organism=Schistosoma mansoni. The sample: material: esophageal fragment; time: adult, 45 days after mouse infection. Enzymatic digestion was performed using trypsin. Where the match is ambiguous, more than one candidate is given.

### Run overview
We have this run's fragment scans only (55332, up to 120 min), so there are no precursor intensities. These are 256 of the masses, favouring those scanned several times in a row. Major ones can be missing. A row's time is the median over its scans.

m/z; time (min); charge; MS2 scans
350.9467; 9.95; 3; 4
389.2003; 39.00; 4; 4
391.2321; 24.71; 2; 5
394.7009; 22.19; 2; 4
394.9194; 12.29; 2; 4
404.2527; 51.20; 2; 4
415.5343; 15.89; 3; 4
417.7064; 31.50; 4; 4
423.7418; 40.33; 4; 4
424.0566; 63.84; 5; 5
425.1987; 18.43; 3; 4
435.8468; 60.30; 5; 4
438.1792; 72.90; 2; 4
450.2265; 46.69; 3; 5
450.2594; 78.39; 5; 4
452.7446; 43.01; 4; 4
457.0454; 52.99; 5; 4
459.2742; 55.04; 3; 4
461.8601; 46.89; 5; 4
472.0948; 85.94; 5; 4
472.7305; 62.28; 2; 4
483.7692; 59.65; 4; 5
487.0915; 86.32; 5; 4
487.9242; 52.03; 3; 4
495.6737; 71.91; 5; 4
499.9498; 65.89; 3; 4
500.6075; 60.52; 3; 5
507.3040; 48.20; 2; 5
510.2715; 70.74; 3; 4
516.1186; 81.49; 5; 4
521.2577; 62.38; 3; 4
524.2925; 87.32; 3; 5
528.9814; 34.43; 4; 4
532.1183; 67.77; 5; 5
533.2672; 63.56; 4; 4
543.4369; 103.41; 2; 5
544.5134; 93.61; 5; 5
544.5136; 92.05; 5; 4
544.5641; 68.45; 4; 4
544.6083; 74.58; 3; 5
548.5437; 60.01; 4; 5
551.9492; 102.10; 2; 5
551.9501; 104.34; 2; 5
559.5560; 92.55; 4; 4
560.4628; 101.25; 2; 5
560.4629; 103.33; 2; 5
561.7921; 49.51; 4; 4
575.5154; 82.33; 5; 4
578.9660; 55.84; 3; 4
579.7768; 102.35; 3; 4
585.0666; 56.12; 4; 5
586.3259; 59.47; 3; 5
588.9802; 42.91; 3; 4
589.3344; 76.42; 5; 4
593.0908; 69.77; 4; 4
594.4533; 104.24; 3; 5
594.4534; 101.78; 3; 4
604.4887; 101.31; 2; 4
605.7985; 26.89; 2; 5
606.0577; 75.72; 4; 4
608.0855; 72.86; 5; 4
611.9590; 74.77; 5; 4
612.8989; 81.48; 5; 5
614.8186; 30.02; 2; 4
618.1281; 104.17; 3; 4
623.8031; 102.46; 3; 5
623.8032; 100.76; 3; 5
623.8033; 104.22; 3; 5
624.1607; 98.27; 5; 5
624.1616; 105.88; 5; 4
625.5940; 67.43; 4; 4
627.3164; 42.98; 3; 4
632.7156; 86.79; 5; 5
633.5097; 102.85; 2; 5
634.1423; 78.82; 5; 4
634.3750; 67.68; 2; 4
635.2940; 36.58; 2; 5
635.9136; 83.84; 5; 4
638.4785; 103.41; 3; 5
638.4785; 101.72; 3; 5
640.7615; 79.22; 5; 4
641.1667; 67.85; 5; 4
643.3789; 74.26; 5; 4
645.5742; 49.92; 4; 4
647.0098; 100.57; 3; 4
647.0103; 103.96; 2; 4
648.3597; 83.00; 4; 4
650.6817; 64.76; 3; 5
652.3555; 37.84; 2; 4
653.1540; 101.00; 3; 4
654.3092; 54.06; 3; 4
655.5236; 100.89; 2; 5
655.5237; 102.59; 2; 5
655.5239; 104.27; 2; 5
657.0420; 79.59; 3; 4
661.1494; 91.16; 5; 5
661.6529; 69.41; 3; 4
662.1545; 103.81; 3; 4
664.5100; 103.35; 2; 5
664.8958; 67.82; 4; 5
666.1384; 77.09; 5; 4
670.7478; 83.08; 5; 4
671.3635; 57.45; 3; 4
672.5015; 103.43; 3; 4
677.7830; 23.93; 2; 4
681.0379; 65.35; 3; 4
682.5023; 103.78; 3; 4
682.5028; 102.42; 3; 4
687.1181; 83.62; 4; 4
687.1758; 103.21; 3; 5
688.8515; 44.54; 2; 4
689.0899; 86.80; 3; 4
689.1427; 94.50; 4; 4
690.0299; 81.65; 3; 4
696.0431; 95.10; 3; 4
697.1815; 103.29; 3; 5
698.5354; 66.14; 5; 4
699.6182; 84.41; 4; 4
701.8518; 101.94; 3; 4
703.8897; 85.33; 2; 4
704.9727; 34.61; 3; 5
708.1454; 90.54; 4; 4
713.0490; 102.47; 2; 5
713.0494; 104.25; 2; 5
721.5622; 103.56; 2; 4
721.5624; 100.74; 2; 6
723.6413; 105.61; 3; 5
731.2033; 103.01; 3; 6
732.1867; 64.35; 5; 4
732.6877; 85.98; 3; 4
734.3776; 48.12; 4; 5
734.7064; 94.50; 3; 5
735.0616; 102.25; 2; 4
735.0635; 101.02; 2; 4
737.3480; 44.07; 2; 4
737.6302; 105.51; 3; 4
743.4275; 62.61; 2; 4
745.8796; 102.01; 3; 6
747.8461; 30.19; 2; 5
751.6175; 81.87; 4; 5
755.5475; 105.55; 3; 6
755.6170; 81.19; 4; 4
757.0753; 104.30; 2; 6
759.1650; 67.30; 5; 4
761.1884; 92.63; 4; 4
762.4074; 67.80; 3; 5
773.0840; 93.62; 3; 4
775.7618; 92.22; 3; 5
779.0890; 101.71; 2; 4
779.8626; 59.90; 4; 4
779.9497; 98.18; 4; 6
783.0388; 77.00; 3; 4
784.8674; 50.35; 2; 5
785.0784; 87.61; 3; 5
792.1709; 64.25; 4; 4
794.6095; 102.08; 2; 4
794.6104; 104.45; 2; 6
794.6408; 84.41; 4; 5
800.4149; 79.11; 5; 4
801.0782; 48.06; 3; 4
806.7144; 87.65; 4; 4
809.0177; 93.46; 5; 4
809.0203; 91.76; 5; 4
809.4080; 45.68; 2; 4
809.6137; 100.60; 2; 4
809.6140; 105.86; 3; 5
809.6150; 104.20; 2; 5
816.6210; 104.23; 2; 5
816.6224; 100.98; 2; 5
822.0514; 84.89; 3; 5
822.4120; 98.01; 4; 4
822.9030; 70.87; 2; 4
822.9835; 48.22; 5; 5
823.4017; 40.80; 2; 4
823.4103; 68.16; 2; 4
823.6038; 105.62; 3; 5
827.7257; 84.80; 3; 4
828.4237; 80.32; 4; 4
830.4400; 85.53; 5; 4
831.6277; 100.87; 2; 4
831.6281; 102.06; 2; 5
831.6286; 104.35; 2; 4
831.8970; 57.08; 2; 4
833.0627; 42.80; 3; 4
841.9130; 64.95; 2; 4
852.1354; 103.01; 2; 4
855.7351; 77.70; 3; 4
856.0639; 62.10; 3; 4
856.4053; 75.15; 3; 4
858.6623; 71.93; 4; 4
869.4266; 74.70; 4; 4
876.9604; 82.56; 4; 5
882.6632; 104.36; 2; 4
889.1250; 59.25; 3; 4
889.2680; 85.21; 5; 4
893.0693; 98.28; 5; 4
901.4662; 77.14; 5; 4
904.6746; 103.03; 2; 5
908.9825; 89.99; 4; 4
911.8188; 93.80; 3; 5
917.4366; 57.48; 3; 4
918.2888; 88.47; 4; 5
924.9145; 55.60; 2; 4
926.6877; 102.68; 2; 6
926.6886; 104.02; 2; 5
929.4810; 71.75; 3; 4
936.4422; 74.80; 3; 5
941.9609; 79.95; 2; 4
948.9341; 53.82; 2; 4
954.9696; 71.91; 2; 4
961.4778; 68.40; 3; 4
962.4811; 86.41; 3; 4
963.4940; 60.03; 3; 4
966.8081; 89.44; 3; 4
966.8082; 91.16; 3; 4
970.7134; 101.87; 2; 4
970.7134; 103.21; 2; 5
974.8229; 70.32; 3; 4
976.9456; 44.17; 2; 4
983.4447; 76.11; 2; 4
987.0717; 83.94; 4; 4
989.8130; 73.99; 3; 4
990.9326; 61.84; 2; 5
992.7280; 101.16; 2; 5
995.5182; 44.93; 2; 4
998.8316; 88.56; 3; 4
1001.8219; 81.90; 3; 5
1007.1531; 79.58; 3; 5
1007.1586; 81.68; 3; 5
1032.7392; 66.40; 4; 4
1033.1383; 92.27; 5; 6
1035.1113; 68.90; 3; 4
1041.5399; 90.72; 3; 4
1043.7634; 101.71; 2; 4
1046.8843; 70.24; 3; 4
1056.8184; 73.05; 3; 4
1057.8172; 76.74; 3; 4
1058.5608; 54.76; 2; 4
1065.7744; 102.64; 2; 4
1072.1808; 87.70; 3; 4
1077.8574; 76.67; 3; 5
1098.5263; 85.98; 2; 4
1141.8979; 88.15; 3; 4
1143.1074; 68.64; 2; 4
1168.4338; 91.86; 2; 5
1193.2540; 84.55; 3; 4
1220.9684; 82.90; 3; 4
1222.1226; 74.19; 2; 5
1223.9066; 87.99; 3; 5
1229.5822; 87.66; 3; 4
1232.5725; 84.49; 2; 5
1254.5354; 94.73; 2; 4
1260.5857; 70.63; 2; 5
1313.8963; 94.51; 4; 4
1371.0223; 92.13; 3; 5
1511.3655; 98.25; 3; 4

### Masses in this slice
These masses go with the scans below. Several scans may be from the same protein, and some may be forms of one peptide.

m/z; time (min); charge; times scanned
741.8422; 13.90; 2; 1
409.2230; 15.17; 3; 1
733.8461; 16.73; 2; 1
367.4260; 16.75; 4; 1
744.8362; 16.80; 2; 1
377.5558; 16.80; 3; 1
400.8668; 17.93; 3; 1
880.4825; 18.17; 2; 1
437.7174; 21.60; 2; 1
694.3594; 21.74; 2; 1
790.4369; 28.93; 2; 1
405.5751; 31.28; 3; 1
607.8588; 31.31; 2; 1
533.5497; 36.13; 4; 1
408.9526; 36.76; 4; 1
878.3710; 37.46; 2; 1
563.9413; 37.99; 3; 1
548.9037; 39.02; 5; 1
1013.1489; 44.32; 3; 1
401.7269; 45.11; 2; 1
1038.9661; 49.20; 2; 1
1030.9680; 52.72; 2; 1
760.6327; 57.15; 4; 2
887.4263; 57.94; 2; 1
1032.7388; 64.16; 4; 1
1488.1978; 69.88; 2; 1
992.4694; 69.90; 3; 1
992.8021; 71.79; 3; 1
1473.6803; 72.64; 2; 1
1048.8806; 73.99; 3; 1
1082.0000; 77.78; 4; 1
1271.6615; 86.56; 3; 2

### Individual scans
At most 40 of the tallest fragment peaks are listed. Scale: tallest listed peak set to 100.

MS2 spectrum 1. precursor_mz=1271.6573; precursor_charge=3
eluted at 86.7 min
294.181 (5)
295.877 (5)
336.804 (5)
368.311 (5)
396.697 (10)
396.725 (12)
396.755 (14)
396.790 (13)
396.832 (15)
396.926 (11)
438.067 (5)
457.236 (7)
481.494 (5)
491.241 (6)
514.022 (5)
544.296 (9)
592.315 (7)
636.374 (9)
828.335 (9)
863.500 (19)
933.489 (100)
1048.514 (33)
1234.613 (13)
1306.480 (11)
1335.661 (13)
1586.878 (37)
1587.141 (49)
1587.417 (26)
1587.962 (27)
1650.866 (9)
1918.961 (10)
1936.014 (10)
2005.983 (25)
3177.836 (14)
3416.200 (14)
Top candidate: TTELVNSSLPPVTLQNISLNNELTSVDPMLNSLMK
Est. probability: 0.60
From: Erythrocyte membrane protein, putative (A0A5K4F7L8), if the peptide is right
Identified fragments:
ion	m/z
internal PPV	294.18
b5+	544.30
y5+	592.32
internal PPVTLQ	636.37
y8+	933.49
y9+	1048.51
y11+	1234.61
y12+	1335.66
y17+	1918.96
y18+	2005.98

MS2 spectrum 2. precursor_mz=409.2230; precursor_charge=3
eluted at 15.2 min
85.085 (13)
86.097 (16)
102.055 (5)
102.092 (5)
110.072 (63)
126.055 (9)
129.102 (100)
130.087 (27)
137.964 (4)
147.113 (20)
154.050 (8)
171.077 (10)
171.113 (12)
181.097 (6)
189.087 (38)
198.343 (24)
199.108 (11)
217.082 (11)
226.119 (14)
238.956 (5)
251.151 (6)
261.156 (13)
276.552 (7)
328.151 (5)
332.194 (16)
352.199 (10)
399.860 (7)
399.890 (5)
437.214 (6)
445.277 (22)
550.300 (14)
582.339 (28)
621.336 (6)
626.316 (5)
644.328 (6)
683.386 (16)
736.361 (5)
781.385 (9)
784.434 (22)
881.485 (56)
Top candidate: KSEPTTHLANK
Est. probability: 0.99
From: Erythrocyte membrane protein, putative (A0A5K4F7L8)
Identified fragments:
ion	m/z
immonium L/I	86.10
immonium E	102.06
immonium H	110.07
y1-H2O+	129.10
y1-NH3+	130.09
y1+	147.11
internal SE-CO	189.09
b2-NH3+	199.11
internal SE	217.08
internal HL	251.15
y2+	261.16
b3-NH3+	328.15
y3+	332.19
internal THL	352.20
internal PTTH	437.21
y4+	445.28
internal PTTHL	550.30
y5+	582.34
internal PTTHLA	621.34
b6-H2O+	626.32
b6+	644.33
y6+	683.39
b7+	781.39
y7+	784.43
y8+	881.49

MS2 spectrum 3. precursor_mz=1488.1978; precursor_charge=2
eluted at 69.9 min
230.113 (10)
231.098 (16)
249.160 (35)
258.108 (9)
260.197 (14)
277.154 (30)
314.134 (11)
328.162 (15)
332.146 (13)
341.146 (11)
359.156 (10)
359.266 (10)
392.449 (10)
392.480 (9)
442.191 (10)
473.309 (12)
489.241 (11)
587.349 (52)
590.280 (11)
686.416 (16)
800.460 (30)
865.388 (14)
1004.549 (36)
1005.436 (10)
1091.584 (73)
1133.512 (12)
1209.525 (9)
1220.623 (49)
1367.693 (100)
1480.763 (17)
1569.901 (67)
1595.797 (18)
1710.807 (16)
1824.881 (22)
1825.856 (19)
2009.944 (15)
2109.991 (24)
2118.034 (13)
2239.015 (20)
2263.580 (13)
Top candidate: YLTETQETGQNDDIFESGFNVNNVLK
Est. probability: 0.99
From: Erythrocyte membrane protein, putative (A0A5K4F7L8)
Identified fragments:
ion	m/z
internal TQ	230.11
internal TE	231.10
a2+	249.16
internal QE	258.11
y2+	260.20
b2+	277.15
internal TET-H2O	314.13
internal NVN	328.16
internal TET	332.15
internal ETQ-H2O	341.15
internal ETQ	359.16
y3+	359.27
y4+	473.31
b4-H2O+	489.24
y5+	587.35
b5-H2O+	590.28
y6+	686.42
y7+	800.46
b7+	865.39
y9+	1004.55
b9-H2O+	1005.44
y10+	1091.58
b10-H2O+	1133.51
y11+	1220.62
y12+	1367.69
y13+	1480.76
y14+	1595.80
y15+	1710.81
y16+	1824.88
y18+	2009.94

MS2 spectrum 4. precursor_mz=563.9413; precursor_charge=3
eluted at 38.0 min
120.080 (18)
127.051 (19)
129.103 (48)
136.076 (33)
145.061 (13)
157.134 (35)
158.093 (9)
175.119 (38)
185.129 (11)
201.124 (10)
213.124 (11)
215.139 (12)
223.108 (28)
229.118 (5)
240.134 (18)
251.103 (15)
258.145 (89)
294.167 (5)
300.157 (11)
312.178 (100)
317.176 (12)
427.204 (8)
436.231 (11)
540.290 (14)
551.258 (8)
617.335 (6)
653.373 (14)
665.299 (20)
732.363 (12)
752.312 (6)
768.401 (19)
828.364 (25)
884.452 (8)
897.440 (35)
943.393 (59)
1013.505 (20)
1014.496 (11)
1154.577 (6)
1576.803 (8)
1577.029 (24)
Top candidate: [Carbamidomethyl]-DLSYEKEDIIDHR
Est. probability: 0.25
Could also be: DLSYEK[Carbamidomethyl]EDIIDHR (0.05)
From: Erythrocyte membrane protein, putative (A0A5K4F7L8), if the peptide is right
Identified fragments for the first candidate:
ion	m/z
immonium Y	136.08
a1+	145.06
y1-NH3+	158.09
y1+	175.12
internal LS	201.12
internal SY-CO	223.11
internal DI	229.12
internal SY	251.10
a2+	258.15
y2-H2O+	294.17
y2+	312.18
y3+	427.20
y4+	540.29
y5+	653.37
y6+	768.40
y7+	897.44
y9+	1154.58

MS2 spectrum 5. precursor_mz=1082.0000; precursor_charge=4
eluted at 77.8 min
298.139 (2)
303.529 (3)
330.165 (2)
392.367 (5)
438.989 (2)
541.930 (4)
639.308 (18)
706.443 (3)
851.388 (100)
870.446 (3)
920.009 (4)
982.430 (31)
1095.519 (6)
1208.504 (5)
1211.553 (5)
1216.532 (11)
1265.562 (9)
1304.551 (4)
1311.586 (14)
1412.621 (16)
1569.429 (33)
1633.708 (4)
Top candidate: LINYSMDHSQDELSPFHAETDVVANVTTDLMPDFTESR
Est. probability: 0.60
From: Erythrocyte membrane protein, putative (A0A5K4F7L8), if the peptide is right
Identified fragments:
ion	m/z
internal ELS	330.17
y5+	639.31
y7+	851.39
y8+	982.43
y9+	1095.52
b22++	1265.56
b11+	1304.55
y11+	1311.59
y12+	1412.62
b14+	1633.71

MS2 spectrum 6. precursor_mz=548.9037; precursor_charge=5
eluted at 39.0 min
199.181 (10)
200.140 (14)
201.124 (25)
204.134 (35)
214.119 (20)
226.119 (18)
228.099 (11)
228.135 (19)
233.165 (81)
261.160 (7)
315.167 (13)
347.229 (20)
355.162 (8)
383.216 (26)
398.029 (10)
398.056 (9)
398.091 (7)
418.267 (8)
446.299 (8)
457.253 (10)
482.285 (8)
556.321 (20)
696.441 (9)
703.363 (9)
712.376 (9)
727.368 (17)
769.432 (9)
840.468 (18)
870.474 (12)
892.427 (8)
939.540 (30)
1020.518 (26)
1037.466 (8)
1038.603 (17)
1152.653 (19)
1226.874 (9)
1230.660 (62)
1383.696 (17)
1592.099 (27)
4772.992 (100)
Top candidate: ASSLNVVSNRVPSAKPIKEESETIGK
Est. probability: 0.60
From: Erythrocyte membrane protein, putative (A0A5K4F7L8), if the peptide is right
Identified fragments:
ion	m/z
y4-NH3++	201.12
y2+	204.13
b3-H2O+	228.10
internal SLN	315.17
y4+	418.27
internal VSNR	457.25
y8+	892.43
y9+	1020.52
y11+	1230.66

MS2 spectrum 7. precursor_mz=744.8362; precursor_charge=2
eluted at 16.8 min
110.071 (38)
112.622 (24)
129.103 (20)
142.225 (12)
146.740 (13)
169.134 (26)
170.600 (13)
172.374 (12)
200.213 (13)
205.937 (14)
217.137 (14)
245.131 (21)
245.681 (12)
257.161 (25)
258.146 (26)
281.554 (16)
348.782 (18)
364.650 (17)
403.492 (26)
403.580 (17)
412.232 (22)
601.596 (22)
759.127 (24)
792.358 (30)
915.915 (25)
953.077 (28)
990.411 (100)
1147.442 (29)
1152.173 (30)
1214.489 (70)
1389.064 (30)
Top candidate: LMNNSHGVDSHQK with a sodium ion in place of a proton (+21.982 Da); the site is not settled
Est. probability: 0.40
From: Erythrocyte membrane protein, putative (A0A5K4F7L8), if the peptide is right
Identified fragments:
ion	m/z
immonium H	110.07
y1-H2O+	129.10
a2+	217.14
b2+	245.13
y2-H2O+	257.16
y2-NH3+	258.15
y3+	412.23
y7+	792.36
b9+	990.41
b11+	1214.49

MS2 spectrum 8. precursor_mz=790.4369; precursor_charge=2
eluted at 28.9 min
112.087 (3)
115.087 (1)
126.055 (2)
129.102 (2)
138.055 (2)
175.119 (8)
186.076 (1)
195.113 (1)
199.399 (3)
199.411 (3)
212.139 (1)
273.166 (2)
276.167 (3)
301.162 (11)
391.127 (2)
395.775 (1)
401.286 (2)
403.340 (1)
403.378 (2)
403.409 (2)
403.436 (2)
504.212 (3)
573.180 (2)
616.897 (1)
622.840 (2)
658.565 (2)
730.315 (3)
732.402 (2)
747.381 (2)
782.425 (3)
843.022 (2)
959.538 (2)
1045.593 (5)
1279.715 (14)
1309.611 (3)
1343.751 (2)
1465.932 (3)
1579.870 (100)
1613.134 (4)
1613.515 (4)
Top candidate: SGRPHTVLTQINTR
Est. probability: 0.90
From: Erythrocyte membrane protein, putative (A0A5K4F7L8)
Identified fragments:
ion	m/z
immonium R-NH3	112.09
y1+	175.12
a3+	273.17
y2+	276.17
b3+	301.16
y6+	732.40
y9+	1045.59
y11+	1279.72
parent+	1579.87

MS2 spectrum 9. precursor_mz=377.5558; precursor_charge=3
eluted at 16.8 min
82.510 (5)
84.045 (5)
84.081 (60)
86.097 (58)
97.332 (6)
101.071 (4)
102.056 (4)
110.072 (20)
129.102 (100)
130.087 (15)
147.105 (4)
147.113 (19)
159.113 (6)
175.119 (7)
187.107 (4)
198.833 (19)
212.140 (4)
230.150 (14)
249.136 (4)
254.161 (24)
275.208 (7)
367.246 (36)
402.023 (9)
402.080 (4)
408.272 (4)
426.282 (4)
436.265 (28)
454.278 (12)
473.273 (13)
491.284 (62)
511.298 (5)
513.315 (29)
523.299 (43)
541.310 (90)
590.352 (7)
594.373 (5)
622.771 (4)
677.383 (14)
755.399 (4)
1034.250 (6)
Top candidate: RPLSSVDTKK
Est. probability: 0.99
From: Erythrocyte membrane protein, putative (A0A5K4F7L8)
Identified fragments:
ion	m/z
immonium K-NH3	84.08
immonium L/I	86.10
y1-H2O+	129.10
y1-NH3+	130.09
y1+	147.11
internal SV-CO	159.11
b3-H2O++	175.12
internal SV	187.11
internal TK-H2O	212.14
internal TK	230.15
b2+	254.16
y2+	275.21
b3+	367.25
a4+	426.28
b4-H2O+	436.27
b4+	454.28
y4-H2O+	473.27
y4+	491.28
a5+	513.32
b5-H2O+	523.30
b5+	541.31
y5+	590.35
y6+	677.38
b7+	755.40

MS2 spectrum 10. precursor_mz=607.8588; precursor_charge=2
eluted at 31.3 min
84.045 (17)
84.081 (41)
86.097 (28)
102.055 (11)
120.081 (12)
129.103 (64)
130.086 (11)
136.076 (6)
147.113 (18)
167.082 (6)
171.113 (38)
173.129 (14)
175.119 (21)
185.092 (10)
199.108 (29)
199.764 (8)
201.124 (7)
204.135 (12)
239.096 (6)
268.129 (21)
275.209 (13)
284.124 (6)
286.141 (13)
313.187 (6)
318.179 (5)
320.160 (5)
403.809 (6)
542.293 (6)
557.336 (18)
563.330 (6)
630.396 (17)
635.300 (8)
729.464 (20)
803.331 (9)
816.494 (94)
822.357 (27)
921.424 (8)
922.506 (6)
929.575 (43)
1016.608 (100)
Top candidate: TPSLSVNQLKK
Est. probability: 0.99
From: Erythrocyte membrane protein, putative (A0A5K4F7L8)
Identified fragments:
ion	m/z
immonium Q-NH3	84.05
immonium K-NH3	84.08
immonium L/I	86.10
y1-H2O+	129.10
y1-NH3+	130.09
y1+	147.11
internal PS-H2O	167.08
a2+	171.11
internal SL-CO	173.13
internal PS	185.09
b2+	199.11
internal SL	201.12
b3-H2O+	268.13
y2+	275.21
b3+	286.14
y10++	557.34
y5+	630.40
y6+	729.46
y7+	816.49
b9-H2O+	922.51
y8+	929.58
y9+	1016.61

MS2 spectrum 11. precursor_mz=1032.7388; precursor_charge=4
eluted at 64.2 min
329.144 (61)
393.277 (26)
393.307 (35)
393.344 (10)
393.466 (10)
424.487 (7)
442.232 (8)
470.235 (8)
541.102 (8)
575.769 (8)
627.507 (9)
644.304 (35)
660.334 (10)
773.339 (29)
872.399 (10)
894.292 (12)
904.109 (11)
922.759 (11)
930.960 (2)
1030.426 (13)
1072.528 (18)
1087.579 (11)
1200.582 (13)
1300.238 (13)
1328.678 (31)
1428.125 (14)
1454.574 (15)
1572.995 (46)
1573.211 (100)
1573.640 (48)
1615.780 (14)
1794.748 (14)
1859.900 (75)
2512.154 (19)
Top candidate: NVDIEDNETYVNYLQEESLPFTADKQSLVESSHDAK
Est. probability: 0.90
From: Erythrocyte membrane protein, putative (A0A5K4F7L8)
Identified fragments:
ion	m/z
b3+	329.14
b4+	442.23
y4+	470.24
y6+	644.30
internal PFTADK	660.33
y7+	773.34
y8+	872.40
b9+	1030.43
y10+	1072.53
y11+	1200.58
y12+	1328.68
y15+	1615.78
y17+	1859.90

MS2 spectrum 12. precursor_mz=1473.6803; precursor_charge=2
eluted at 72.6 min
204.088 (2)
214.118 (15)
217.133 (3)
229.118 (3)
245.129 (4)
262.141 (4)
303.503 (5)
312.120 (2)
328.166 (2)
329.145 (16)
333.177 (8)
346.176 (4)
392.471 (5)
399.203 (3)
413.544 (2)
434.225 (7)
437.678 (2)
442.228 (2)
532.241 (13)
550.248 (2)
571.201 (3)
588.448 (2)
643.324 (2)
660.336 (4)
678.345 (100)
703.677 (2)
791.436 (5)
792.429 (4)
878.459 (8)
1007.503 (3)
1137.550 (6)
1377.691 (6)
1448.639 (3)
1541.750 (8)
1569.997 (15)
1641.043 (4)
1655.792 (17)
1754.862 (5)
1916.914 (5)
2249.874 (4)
Top candidate: NVDIEDNETYVNYLQEESLPFTADK
Est. probability: 0.99
From: Erythrocyte membrane protein, putative (A0A5K4F7L8)
Identified fragments:
ion	m/z
b2+	214.12
internal PF-CO	217.13
internal DI	229.12
internal PF	245.13
y2+	262.14
b3-NH3+	312.12
internal PFT-H2O	328.17
b3+	329.15
y3+	333.18
internal PFT	346.18
y4+	434.23
b4+	442.23
internal PFTAD	532.24
y6-H2O+	660.34
y6+	678.35
y7+	791.44
y8+	878.46
y9+	1007.50
y12+	1377.69
y16+	1916.91

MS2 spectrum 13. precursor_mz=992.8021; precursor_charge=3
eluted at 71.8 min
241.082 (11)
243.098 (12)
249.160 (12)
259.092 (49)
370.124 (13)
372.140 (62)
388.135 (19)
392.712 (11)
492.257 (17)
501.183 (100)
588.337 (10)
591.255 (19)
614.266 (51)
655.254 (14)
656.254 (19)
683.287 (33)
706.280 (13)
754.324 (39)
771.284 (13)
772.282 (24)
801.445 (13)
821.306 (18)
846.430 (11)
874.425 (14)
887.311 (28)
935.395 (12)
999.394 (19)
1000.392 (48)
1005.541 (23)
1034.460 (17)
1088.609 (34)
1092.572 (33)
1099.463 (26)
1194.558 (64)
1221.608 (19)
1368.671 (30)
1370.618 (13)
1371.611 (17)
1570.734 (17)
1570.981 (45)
Top candidate: YLTETQETGQNDDIFESGFNVNN[Deamidated]VLK
Est. probability: 0.30
Could also be: YLTETQETGQNDDIFESGFNVN[Deamidated]NVLK (0.30)
From: Erythrocyte membrane protein, putative (A0A5K4F7L8), if the peptide is right
Identified fragments for the first candidate:
ion	m/z
a2+	249.16
y7-NH3++	392.71
y5+	588.34
y7+	801.45
y9+	1005.54
y10+	1092.57
y11+	1221.61
y12+	1368.67

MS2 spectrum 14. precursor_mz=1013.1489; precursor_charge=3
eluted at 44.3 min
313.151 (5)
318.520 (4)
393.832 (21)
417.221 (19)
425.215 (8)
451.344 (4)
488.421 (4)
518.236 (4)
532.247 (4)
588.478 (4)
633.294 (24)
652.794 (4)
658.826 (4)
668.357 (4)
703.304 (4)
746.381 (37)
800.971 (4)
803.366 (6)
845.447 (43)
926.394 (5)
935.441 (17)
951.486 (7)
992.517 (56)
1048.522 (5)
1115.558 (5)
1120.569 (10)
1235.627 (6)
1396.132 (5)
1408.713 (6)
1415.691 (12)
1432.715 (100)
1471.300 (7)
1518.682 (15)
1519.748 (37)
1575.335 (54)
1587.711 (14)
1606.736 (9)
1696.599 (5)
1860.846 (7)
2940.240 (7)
Top candidate: SSIHENSGNHLDNLSPTNQFVITDNQR
Est. probability: 0.90
From: Erythrocyte membrane protein, putative (A0A5K4F7L8)
Identified fragments:
ion	m/z
internal PTN	313.15
y3+	417.22
b4+	425.22
y4+	532.25
y5+	633.29
b13++	703.30
y6+	746.38
b15++	803.37
y7+	845.45
b9+	926.39
y8+	992.52
y9+	1120.57
y12-NH3+	1415.69
y12+	1432.72
b14+	1518.68
y13+	1519.75
b15-H2O+	1587.71

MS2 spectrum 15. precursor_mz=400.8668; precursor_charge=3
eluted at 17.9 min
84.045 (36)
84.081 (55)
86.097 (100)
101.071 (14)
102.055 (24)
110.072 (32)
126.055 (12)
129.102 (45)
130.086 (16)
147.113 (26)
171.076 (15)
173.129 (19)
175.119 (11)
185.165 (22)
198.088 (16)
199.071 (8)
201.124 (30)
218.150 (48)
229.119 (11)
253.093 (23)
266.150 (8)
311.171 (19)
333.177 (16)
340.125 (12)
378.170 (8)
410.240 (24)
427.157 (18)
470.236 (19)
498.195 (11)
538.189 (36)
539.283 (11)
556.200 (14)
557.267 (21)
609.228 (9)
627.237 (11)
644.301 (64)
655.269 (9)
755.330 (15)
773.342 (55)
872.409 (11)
Against scan 11, the neutral mass is about 2927.35 Da lighter. Shared peaks include scan 11's y4+, y6+, y7+ and y8+.
Top candidate: QSLVESSHDAK
Est. probability: 0.99
From: Erythrocyte membrane protein, putative (A0A5K4F7L8)
Identified fragments:
ion	m/z
immonium E-H2O	84.05
immonium K-NH3	84.08
immonium L/I	86.10
a1+	101.07
immonium E	102.06
immonium H	110.07
y1-H2O+	129.10
y1-NH3+	130.09
y1+	147.11
b2-H2O+	198.09
b2-NH3+	199.07
y2-NH3+	201.12
y2+	218.15
internal VE	229.12
internal HD	253.09
b3-H2O+	311.17
y3+	333.18
internal SHD	340.13
y7-H2O++	378.17
b4-H2O+	410.24
internal SSHD	427.16
y4+	470.24
b5-H2O+	539.28
y5+	557.27
y6+	644.30
y7-H2O+	755.33
y7+	773.34
y8+	872.41

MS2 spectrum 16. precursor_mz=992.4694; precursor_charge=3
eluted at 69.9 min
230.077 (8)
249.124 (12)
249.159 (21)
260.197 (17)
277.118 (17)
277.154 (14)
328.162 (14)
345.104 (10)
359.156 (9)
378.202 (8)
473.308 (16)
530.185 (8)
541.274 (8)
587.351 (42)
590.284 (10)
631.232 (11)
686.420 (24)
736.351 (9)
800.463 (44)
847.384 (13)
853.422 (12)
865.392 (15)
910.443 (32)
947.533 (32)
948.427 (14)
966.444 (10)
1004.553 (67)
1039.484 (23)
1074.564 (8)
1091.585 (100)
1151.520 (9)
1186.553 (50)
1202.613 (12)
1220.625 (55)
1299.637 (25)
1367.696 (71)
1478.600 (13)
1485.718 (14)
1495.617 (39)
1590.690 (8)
The same neutral mass as scan 3, in a different charge state and at about the same time. Recurring here: scan 3's y4+, y5+, y6+, y7+, y9+, y10+, y11+ and y12+.
Top candidate: YLTETQETGQNDDIFESGFNVNNVLK
Est. probability: 0.99
From: Erythrocyte membrane protein, putative (A0A5K4F7L8)
Identified fragments:
ion	m/z
internal ND	230.08
internal FE-CO	249.12
a2+	249.16
y2+	260.20
internal FE	277.12
b2+	277.15
internal NVN	328.16
internal NDD	345.10
internal ETQ	359.16
b3+	378.20
y4+	473.31
y5+	587.35
b5-H2O+	590.28
y6+	686.42
b6+	736.35
y7+	800.46
b7-H2O+	847.38
b7+	865.39
y8+	947.53
b8-H2O+	948.43
b8+	966.44
y9+	1004.55
y10-NH3+	1074.56
y10+	1091.59
b10+	1151.52
y11-H2O+	1202.61
y11+	1220.63
y12+	1367.70
b13-NH3+	1478.60
b13+	1495.62
b14-H2O+	1590.69
Likely co-fragmented peptide: IAGEEWLFEGPGTYYPR, charge 2, m/z 992.98; its peaks: y7+ 853.42, y8+ 910.44, y9+ 1039.48, y10+ 1186.55, y11+ 1299.64, y12+ 1485.72

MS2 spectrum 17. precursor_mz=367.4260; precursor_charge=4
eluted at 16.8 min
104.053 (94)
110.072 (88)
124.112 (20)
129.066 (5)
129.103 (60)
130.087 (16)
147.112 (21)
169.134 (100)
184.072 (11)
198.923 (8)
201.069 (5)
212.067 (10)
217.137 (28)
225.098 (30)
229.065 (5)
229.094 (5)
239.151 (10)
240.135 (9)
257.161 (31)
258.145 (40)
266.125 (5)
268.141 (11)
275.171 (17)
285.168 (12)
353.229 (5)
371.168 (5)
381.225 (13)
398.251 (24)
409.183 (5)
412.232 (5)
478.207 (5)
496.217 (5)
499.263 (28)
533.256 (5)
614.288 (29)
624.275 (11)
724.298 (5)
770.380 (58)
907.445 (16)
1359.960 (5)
Top candidate: LMNNSHGVDSHQK
Est. probability: 0.99
From: Erythrocyte membrane protein, putative (A0A5K4F7L8)
Identified fragments:
ion	m/z
immonium M	104.05
immonium H	110.07
y1-H2O+	129.10
y1-NH3+	130.09
y1+	147.11
a2+	217.14
internal SH	225.10
internal NN	229.09
y2-H2O+	257.16
y2-NH3+	258.15
internal HQ	266.13
y2+	275.17
internal HGVD	409.18
y3+	412.23
y4+	499.26
y5+	614.29
y7+	770.38
y8+	907.45

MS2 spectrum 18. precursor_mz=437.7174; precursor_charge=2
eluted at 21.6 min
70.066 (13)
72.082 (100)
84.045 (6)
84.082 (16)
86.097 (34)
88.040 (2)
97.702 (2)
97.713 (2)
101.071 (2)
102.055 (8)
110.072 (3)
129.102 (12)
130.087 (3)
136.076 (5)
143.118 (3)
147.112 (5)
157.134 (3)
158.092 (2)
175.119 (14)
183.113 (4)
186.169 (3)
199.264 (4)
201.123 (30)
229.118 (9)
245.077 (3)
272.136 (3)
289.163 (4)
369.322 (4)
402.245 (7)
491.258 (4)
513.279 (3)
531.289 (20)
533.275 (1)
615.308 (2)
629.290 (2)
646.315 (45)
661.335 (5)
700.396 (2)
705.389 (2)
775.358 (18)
Top candidate: VEDELNR
Est. probability: 0.99
From: Erythrocyte membrane protein, putative (A0A5K4F7L8)
Identified fragments:
ion	m/z
immonium V	72.08
immonium E-H2O	84.05
immonium L/I	86.10
immonium D	88.04
immonium E	102.06
y1-NH3+	158.09
y1+	175.12
a2+	201.12
b2+	229.12
internal ED	245.08
y2-NH3+	272.14
y2+	289.16
y3+	402.25
y4-H2O+	513.28
y4+	531.29
y5-NH3+	629.29
y5+	646.32
y6+	775.36

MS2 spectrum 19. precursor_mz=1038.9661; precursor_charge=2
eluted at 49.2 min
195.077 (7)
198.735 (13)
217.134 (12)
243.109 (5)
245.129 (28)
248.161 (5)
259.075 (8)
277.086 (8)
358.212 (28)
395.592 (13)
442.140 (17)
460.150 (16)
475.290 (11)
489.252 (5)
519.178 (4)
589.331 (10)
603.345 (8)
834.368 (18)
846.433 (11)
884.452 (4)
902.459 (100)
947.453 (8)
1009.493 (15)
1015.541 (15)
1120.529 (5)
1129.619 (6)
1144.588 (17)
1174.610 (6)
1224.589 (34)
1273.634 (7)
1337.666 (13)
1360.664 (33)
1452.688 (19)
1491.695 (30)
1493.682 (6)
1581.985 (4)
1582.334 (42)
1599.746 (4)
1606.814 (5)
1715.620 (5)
Top candidate: EM[Oxidation]NSFDISQYEQNQVTK
Est. probability: 0.99
From: Erythrocyte membrane protein, putative (A0A5K4F7L8)
Identified fragments:
ion	m/z
y2+	248.16
b2-H2O+	259.08
b2+	277.09
b4-H2O+	460.15
y4+	475.29
y5+	589.33
y7+	846.43
y8+	1009.49
y9-NH3+	1120.53
y10+	1224.59
y11+	1337.67
y12+	1452.69
y13+	1599.75
Likely co-fragmented peptide: VKPFLMSEEIPSDQTGAVK, charge 2, m/z 1038.54; its peaks: y6+ 603.35, y9+ 902.46, y10+ 1015.54, y11+ 1144.59, y12+ 1273.63, y13+ 1360.66, y14+ 1491.70

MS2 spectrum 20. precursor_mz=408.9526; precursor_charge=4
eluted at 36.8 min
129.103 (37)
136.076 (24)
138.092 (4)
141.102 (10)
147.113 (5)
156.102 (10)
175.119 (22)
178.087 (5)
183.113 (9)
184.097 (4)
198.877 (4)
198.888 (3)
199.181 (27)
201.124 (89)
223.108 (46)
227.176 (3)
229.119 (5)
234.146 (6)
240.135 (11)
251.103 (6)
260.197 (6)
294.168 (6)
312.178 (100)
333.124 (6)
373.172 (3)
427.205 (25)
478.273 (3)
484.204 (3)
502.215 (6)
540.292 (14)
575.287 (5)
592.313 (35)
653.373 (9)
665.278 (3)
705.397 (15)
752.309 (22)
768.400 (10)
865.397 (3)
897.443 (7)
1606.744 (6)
Top candidate: DLSYEKEDIIDHR
Est. probability: 0.99
From: Erythrocyte membrane protein, putative (A0A5K4F7L8)
Identified fragments:
ion	m/z
immonium Y	136.08
y1+	175.12
internal II-CO	199.18
a2+	201.12
internal SY-CO	223.11
internal II	227.18
b2+	229.12
internal SY	251.10
y2-H2O+	294.17
y2+	312.18
internal KED	373.17
y3+	427.21
internal EKED	502.22
y4+	540.29
y5+	653.37
y6+	768.40
b7+	865.40
y7+	897.44

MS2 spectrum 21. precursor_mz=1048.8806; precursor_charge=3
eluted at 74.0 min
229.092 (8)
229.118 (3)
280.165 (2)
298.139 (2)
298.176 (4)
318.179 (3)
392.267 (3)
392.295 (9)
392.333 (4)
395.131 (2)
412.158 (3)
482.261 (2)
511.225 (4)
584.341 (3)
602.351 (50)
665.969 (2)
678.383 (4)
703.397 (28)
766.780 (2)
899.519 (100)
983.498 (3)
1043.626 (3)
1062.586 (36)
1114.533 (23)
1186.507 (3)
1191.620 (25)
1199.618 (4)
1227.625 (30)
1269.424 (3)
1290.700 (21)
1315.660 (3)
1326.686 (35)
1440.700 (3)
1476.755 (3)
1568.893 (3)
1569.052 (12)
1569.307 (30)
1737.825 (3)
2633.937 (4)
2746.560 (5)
Top candidate: FGLQEALSHMIVNNNSVVEYPVTPSTLGK
Est. probability: 0.90
From: Erythrocyte membrane protein, putative (A0A5K4F7L8)
Identified fragments:
ion	m/z
internal NN	229.09
internal VE	229.12
internal PVT-H2O	280.17
internal PVT	298.18
b3+	318.18
internal PVTPS	482.26
y6-H2O+	584.34
y6+	602.35
y7+	703.40
y9+	899.52
b9+	983.50
y10+	1062.59
b10+	1114.53
y11+	1191.62
a11+	1199.62
b11+	1227.63
y12+	1290.70
b12+	1326.69
b16-H2O+	1737.83

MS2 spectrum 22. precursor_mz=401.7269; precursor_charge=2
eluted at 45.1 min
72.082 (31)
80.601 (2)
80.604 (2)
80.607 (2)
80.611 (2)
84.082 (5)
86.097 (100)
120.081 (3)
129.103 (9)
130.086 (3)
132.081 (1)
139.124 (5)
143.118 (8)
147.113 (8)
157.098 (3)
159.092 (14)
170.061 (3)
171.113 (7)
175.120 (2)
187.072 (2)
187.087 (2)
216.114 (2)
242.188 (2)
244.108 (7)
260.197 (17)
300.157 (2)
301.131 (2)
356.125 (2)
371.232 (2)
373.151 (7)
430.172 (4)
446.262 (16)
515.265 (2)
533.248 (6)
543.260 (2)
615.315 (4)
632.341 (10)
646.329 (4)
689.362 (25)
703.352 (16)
Top candidate: LGWGELK
Est. probability: 0.99
From: Erythrocyte membrane protein, putative (A0A5K4F7L8)
Identified fragments:
ion	m/z
immonium K-NH3	84.08
immonium L/I	86.10
y1-H2O+	129.10
y1-NH3+	130.09
a2+	143.12
y1+	147.11
immonium W	159.09
b2+	171.11
internal GE	187.07
internal GW-CO	216.11
y2-H2O+	242.19
internal GW	244.11
y2+	260.20
internal GEL	300.16
internal GWG	301.13
y3-H2O+	371.23
internal WGE	373.15
internal GWGE	430.17
y4+	446.26
a5+	515.27
b5+	543.26
y5-NH3+	615.32
y5+	632.34
y6+	689.36

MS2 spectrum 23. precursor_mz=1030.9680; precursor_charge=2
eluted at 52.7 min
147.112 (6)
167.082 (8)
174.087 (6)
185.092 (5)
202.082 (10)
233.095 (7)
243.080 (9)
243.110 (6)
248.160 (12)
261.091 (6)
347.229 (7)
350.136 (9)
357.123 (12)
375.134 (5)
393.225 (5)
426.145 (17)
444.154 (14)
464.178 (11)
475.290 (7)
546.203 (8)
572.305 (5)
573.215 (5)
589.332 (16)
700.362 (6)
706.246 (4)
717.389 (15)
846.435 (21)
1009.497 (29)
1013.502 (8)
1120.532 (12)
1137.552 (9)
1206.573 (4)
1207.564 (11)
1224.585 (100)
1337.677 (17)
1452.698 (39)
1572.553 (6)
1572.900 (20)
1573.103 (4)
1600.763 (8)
Relative to scan 19, this peptide measures about 16.00 Da lighter. Recurring here: scan 19's y2+, y4+, y5+, y7+, y8+, y10+, y11+ and y12+. Moved by the same mass: that scan's b2+ to 261.09.
Top candidate: EMNSFDISQYEQNQVTK
Est. probability: 0.99
From: Erythrocyte membrane protein, putative (A0A5K4F7L8)
Identified fragments:
ion	m/z
y1+	147.11
internal NS-CO	174.09
internal NS	202.08
a2+	233.10
b2-H2O+	243.08
internal QN	243.11
y2+	248.16
b2+	261.09
y3+	347.23
internal SFD	350.14
b3-H2O+	357.12
b3+	375.13
b4-H2O+	444.15
internal NSFD	464.18
y4+	475.29
y5-NH3+	572.31
y5+	589.33
y6-NH3+	700.36
b6-H2O+	706.25
y6+	717.39
y7+	846.44
y8+	1009.50
y9-NH3+	1120.53
y9+	1137.55
y10-H2O+	1206.57
y10-NH3+	1207.56
y10+	1224.59
y11+	1337.68
y12+	1452.70

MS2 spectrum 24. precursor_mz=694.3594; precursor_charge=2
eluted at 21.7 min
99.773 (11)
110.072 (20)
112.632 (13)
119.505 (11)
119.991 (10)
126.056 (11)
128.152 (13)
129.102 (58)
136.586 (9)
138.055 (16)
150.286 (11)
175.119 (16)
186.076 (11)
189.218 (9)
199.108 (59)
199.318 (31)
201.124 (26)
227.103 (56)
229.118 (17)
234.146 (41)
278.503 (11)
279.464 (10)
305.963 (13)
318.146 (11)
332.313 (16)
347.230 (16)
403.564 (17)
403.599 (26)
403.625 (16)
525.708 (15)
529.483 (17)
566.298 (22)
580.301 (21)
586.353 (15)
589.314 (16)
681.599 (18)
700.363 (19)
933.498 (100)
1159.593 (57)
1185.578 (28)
Top candidate: IDPESNQEKLSK
Est. probability: 0.90
From: Erythrocyte membrane protein, putative (A0A5K4F7L8)
Identified fragments:
ion	m/z
y1-H2O+	129.10
a2+	201.12
b2+	229.12
y2+	234.15
y3+	347.23
y10++	580.30
y5-H2O+	586.35
y8+	933.50
y10+	1159.59

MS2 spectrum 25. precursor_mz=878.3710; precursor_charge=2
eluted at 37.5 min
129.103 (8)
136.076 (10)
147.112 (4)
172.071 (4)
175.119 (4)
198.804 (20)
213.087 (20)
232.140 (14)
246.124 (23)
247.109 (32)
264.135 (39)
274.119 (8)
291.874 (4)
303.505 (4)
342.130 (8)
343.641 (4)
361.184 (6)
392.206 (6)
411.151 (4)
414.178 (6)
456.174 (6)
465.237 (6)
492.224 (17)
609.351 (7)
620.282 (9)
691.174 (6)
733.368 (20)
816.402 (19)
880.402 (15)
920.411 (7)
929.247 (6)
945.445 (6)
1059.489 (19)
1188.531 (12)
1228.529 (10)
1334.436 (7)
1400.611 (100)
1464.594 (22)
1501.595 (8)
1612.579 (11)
Top candidate: QYPDENEM[Oxidation]IQMEGR
Est. probability: 0.99
From: Erythrocyte membrane protein, putative (A0A5K4F7L8)
Identified fragments:
ion	m/z
immonium Y	136.08
y1+	175.12
y2+	232.14
a2+	264.14
b2-H2O+	274.12
internal PDE	342.13
y3+	361.18
internal PDEN	456.17
y4+	492.22
y5+	620.28
y6+	733.37
y7-CH4SO+	816.40
y7+	880.40
y8-CH4SO+	945.45
y9-CH4SO+	1059.49
y10-CH4SO+	1188.53
y12-CH4SO+	1400.61

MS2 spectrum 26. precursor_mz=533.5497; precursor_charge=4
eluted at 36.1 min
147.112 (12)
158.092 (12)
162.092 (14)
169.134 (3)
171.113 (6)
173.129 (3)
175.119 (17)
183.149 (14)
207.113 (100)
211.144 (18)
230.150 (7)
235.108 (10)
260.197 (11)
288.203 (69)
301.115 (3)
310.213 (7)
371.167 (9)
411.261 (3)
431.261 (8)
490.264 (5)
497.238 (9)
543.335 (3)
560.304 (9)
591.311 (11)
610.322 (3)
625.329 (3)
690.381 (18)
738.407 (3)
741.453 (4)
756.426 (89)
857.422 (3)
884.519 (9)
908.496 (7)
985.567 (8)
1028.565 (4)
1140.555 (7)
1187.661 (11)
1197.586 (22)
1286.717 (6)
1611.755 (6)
Top candidate: SFNASKPLVTTTKPVNGELK
Est. probability: 0.90
From: Erythrocyte membrane protein, putative (A0A5K4F7L8)
Identified fragments:
ion	m/z
y1+	147.11
internal PL-CO	183.15
a2+	207.11
internal PL	211.14
internal TK	230.15
b2+	235.11
y2+	260.20
internal NGE	301.12
internal PLV	310.21
internal PLVT	411.26
internal PVNGE	497.24
y5+	560.30
internal PVNGEL	610.32
y7-H2O+	738.41
y7+	756.43
y8+	884.52
y9+	985.57
y11+	1187.66

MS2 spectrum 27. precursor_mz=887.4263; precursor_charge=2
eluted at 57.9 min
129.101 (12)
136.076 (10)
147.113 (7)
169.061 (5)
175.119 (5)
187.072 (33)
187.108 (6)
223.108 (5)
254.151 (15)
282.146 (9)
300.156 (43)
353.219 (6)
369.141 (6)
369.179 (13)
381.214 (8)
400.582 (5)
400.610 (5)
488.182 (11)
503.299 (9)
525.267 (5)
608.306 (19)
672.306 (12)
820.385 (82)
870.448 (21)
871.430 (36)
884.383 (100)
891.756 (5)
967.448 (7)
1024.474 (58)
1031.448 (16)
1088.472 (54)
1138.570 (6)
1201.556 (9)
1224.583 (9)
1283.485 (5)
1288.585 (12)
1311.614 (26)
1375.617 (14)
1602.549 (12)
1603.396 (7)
Top candidate: EGIVSSLGFPDM[Oxidation]QSYK
Est. probability: 0.99
From: Erythrocyte membrane protein, putative (A0A5K4F7L8)
Identified fragments:
ion	m/z
y1-H2O+	129.10
immonium Y	136.08
y1+	147.11
b2-H2O+	169.06
b2+	187.07
internal VS	187.11
b3-H2O+	282.15
b3+	300.16
b4-H2O+	381.21
internal PDM[Oxidation]Q	488.18
y4+	525.27
y5-CH4SO+	608.31
y5+	672.31
y7-CH4SO+	820.39
y7+	884.38
y8-CH4SO+	967.45
y9-CH4SO+	1024.47
y8+	1031.45
y9+	1088.47
y10+	1201.56
y11-CH4SO+	1224.58
y11+	1288.59
y12-CH4SO+	1311.61
y12+	1375.62

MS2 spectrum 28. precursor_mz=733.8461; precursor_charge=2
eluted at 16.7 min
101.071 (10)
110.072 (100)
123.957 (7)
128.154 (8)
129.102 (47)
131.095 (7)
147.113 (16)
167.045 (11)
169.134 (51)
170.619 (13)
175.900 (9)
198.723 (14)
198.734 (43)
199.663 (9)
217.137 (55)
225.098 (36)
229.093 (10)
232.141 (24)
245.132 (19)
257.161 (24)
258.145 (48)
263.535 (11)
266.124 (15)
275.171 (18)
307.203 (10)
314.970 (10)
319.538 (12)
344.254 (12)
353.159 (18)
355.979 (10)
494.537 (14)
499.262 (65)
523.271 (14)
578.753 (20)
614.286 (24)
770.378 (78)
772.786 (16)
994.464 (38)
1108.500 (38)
The same neutral mass as scan 17, at another charge and at about the same time. Recurring here: that scan's y1+, y2+, y4+, y5+ and y7+.
Top candidate: LMNNSHGVDSHQK
Est. probability: 0.99
From: Erythrocyte membrane protein, putative (A0A5K4F7L8)
Identified fragments:
ion	m/z
immonium Q	101.07
immonium H	110.07
y1-H2O+	129.10
y1+	147.11
a2+	217.14
internal SH	225.10
internal NN	229.09
b2+	245.13
y2-H2O+	257.16
y2-NH3+	258.15
internal HQ	266.12
y2+	275.17
internal SHQ	353.16
y4+	499.26
y5+	614.29
y7+	770.38
y9+	994.46
y10+	1108.50

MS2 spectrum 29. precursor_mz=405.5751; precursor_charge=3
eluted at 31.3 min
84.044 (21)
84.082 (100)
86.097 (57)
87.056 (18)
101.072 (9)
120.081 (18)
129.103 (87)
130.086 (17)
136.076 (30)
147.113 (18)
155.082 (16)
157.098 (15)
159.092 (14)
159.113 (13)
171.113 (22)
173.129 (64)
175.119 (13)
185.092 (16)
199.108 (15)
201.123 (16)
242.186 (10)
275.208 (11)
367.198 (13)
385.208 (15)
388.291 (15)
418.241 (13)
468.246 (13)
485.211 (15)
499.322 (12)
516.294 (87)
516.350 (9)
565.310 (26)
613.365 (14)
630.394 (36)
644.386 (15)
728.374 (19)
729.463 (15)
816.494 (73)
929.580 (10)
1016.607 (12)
Same neutral mass as scan 10, at another charge and at about the same time. Recurring here: that scan's b2+, y1+, y2+, y5+, y6+, y7+, y8+ and y9+.
Top candidate: TPSLSVNQLKK
Est. probability: 0.99
From: Erythrocyte membrane protein, putative (A0A5K4F7L8)
Identified fragments:
ion	m/z
immonium Q-NH3	84.04
immonium K-NH3	84.08
immonium L/I	86.10
immonium N	87.06
immonium Q	101.07
y1-H2O+	129.10
y1-NH3+	130.09
y1+	147.11
a2+	171.11
b2+	199.11
y2+	275.21
internal PSLS	385.21
y3+	388.29
b5-H2O+	468.25
y4-NH3+	499.32
y4+	516.35
y5-NH3+	613.37
y5+	630.39
y6+	729.46
y7+	816.49
y8+	929.58
y9+	1016.61

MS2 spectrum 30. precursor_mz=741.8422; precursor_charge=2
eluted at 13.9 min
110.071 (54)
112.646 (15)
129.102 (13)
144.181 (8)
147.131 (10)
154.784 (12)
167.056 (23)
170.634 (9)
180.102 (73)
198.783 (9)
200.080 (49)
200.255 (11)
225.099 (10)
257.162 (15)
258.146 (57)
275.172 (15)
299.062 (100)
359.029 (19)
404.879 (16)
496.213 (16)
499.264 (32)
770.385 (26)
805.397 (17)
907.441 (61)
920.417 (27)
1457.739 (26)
Compared with scan 28, this peptide measures about 15.99 Da heavier. Recurring here: that scan's y2+, y4+ and y7+.
Top candidate: LM[Oxidation]NNSHGVDSHQK
Est. probability: 0.90
From: Erythrocyte membrane protein, putative (A0A5K4F7L8)
Identified fragments:
ion	m/z
immonium H	110.07
y1-H2O+	129.10
y2-H2O+	257.16
y2-NH3+	258.15
y2+	275.17
y4+	499.26
y7+	770.39
b8-CH4SO+	805.40
y8+	907.44
b9-CH4SO+	920.42

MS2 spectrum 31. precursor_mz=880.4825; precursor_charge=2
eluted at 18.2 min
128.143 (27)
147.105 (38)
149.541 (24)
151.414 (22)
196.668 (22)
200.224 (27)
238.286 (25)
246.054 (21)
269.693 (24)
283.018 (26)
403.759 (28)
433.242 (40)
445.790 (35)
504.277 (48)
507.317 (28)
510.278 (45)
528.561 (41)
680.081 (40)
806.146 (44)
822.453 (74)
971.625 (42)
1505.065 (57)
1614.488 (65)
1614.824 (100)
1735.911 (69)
Top candidate: GQPARPSKPISHATGQK
Est. probability: 0.90
From: Erythrocyte membrane protein, putative (A0A5K4F7L8)
Identified fragments:
ion	m/z
y4+	433.24
y5+	504.28
b5+	510.28
b8+	822.45

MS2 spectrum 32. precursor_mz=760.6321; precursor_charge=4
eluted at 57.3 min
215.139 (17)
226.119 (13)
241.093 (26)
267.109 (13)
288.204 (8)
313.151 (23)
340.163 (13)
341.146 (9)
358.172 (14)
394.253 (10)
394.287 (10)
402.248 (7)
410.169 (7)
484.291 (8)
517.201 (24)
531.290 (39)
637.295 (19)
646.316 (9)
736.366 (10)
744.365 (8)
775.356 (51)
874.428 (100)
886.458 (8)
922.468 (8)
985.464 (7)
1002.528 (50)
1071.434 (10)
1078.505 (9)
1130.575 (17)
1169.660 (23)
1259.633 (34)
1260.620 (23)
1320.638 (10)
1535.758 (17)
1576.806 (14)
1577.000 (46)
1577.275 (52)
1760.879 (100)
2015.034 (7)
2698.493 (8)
Relative to scan 18, this peptide measures about 2165.08 Da heavier. Recurring here: that scan's y3+, y4+, y5+ and y6+.
Top candidate: SVGNSVVIEQHEPQYLEQKVEDELNR
Est. probability: 0.90
From: Erythrocyte membrane protein, putative (A0A5K4F7L8)
Identified fragments:
ion	m/z
b3-H2O+	226.12
internal HE	267.11
b4-H2O+	340.16
b4-NH3+	341.15
b4+	358.17
y3+	402.25
y4+	531.29
y5+	646.32
b14-NH3++	744.37
y6+	775.36
y7+	874.43
y8+	1002.53
y9+	1130.58
y10+	1259.63
y12+	1535.76
y14+	1760.88

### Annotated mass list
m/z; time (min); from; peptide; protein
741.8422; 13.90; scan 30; LM[Oxidation]NNSHGVDSHQK; Erythrocyte membrane protein, putative (A0A5K4F7L8)
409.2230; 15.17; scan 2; KSEPTTHLANK; Erythrocyte membrane protein, putative (A0A5K4F7L8)
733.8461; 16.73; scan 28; LMNNSHGVDSHQK; Erythrocyte membrane protein, putative (A0A5K4F7L8)
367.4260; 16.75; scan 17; LMNNSHGVDSHQK; Erythrocyte membrane protein, putative (A0A5K4F7L8)
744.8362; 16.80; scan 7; LMNNSHGVDSHQK with a sodium ion in place of a proton (+21.982 Da); the site is not settled (only a guess); Erythrocyte membrane protein, putative (A0A5K4F7L8), if the peptide is right
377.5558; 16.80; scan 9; RPLSSVDTKK; Erythrocyte membrane protein, putative (A0A5K4F7L8)
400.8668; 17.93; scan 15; QSLVESSHDAK; Erythrocyte membrane protein, putative (A0A5K4F7L8)
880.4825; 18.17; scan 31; GQPARPSKPISHATGQK; Erythrocyte membrane protein, putative (A0A5K4F7L8)
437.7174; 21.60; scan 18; VEDELNR; Erythrocyte membrane protein, putative (A0A5K4F7L8)
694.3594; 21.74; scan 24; IDPESNQEKLSK; Erythrocyte membrane protein, putative (A0A5K4F7L8)
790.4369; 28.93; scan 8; SGRPHTVLTQINTR; Erythrocyte membrane protein, putative (A0A5K4F7L8)
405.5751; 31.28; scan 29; TPSLSVNQLKK; Erythrocyte membrane protein, putative (A0A5K4F7L8)
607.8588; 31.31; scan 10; TPSLSVNQLKK; Erythrocyte membrane protein, putative (A0A5K4F7L8)
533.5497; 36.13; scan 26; SFNASKPLVTTTKPVNGELK; Erythrocyte membrane protein, putative (A0A5K4F7L8)
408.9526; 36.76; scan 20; DLSYEKEDIIDHR; Erythrocyte membrane protein, putative (A0A5K4F7L8)
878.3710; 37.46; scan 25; QYPDENEM[Oxidation]IQMEGR; Erythrocyte membrane protein, putative (A0A5K4F7L8)
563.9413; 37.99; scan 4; [Carbamidomethyl]-DLSYEKEDIIDHR (only a guess); Erythrocyte membrane protein, putative (A0A5K4F7L8), if the peptide is right
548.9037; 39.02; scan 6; ASSLNVVSNRVPSAKPIKEESETIGK (uncertain); Erythrocyte membrane protein, putative (A0A5K4F7L8), if the peptide is right
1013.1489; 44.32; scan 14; SSIHENSGNHLDNLSPTNQFVITDNQR; Erythrocyte membrane protein, putative (A0A5K4F7L8)
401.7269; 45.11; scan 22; LGWGELK; Erythrocyte membrane protein, putative (A0A5K4F7L8)
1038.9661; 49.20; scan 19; EM[Oxidation]NSFDISQYEQNQVTK; Erythrocyte membrane protein, putative (A0A5K4F7L8)
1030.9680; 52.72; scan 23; EMNSFDISQYEQNQVTK; Erythrocyte membrane protein, putative (A0A5K4F7L8)
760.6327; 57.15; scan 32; SVGNSVVIEQHEPQYLEQKVEDELNR; Erythrocyte membrane protein, putative (A0A5K4F7L8)
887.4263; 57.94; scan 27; EGIVSSLGFPDM[Oxidation]QSYK; Erythrocyte membrane protein, putative (A0A5K4F7L8)
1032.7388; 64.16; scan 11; NVDIEDNETYVNYLQEESLPFTADKQSLVESSHDAK; Erythrocyte membrane protein, putative (A0A5K4F7L8)
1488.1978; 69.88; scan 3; YLTETQETGQNDDIFESGFNVNNVLK; Erythrocyte membrane protein, putative (A0A5K4F7L8)
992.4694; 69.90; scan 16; YLTETQETGQNDDIFESGFNVNNVLK; Erythrocyte membrane protein, putative (A0A5K4F7L8)
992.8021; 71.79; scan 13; YLTETQETGQNDDIFESGFNVNN[Deamidated]VLK (only a guess); Erythrocyte membrane protein, putative (A0A5K4F7L8), if the peptide is right
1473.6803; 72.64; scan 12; NVDIEDNETYVNYLQEESLPFTADK; Erythrocyte membrane protein, putative (A0A5K4F7L8)
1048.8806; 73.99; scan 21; FGLQEALSHMIVNNNSVVEYPVTPSTLGK; Erythrocyte membrane protein, putative (A0A5K4F7L8)
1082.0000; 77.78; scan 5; LINYSMDHSQDELSPFHAETDVVANVTTDLMPDFTESR (uncertain); Erythrocyte membrane protein, putative (A0A5K4F7L8), if the peptide is right
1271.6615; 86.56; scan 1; TTELVNSSLPPVTLQNISLNNELTSVDPMLNSLMK (uncertain); Erythrocyte membrane protein, putative (A0A5K4F7L8), if the peptide is right

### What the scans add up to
- Scans 2, 3, 8, 9, 10, 11, 12, 14, 15, 16, 17, 18, 19, 20, 21, 22, 23, 24, 25, 26, 27, 28, 29, 30, 31 and 32: 21 peptides of Erythrocyte membrane protein, putative (A0A5K4F7L8). These scans cover residues 13-24, 88-116, 190-203, 410-416, 497-513, 553-563, 574-616, 661-671, 738-764, 860-892, 917-1004, 1035-1047 and 1112-1125 of its 2266 residues. Scans 1, 4, 5, 6, 7 and 13 may belong here too.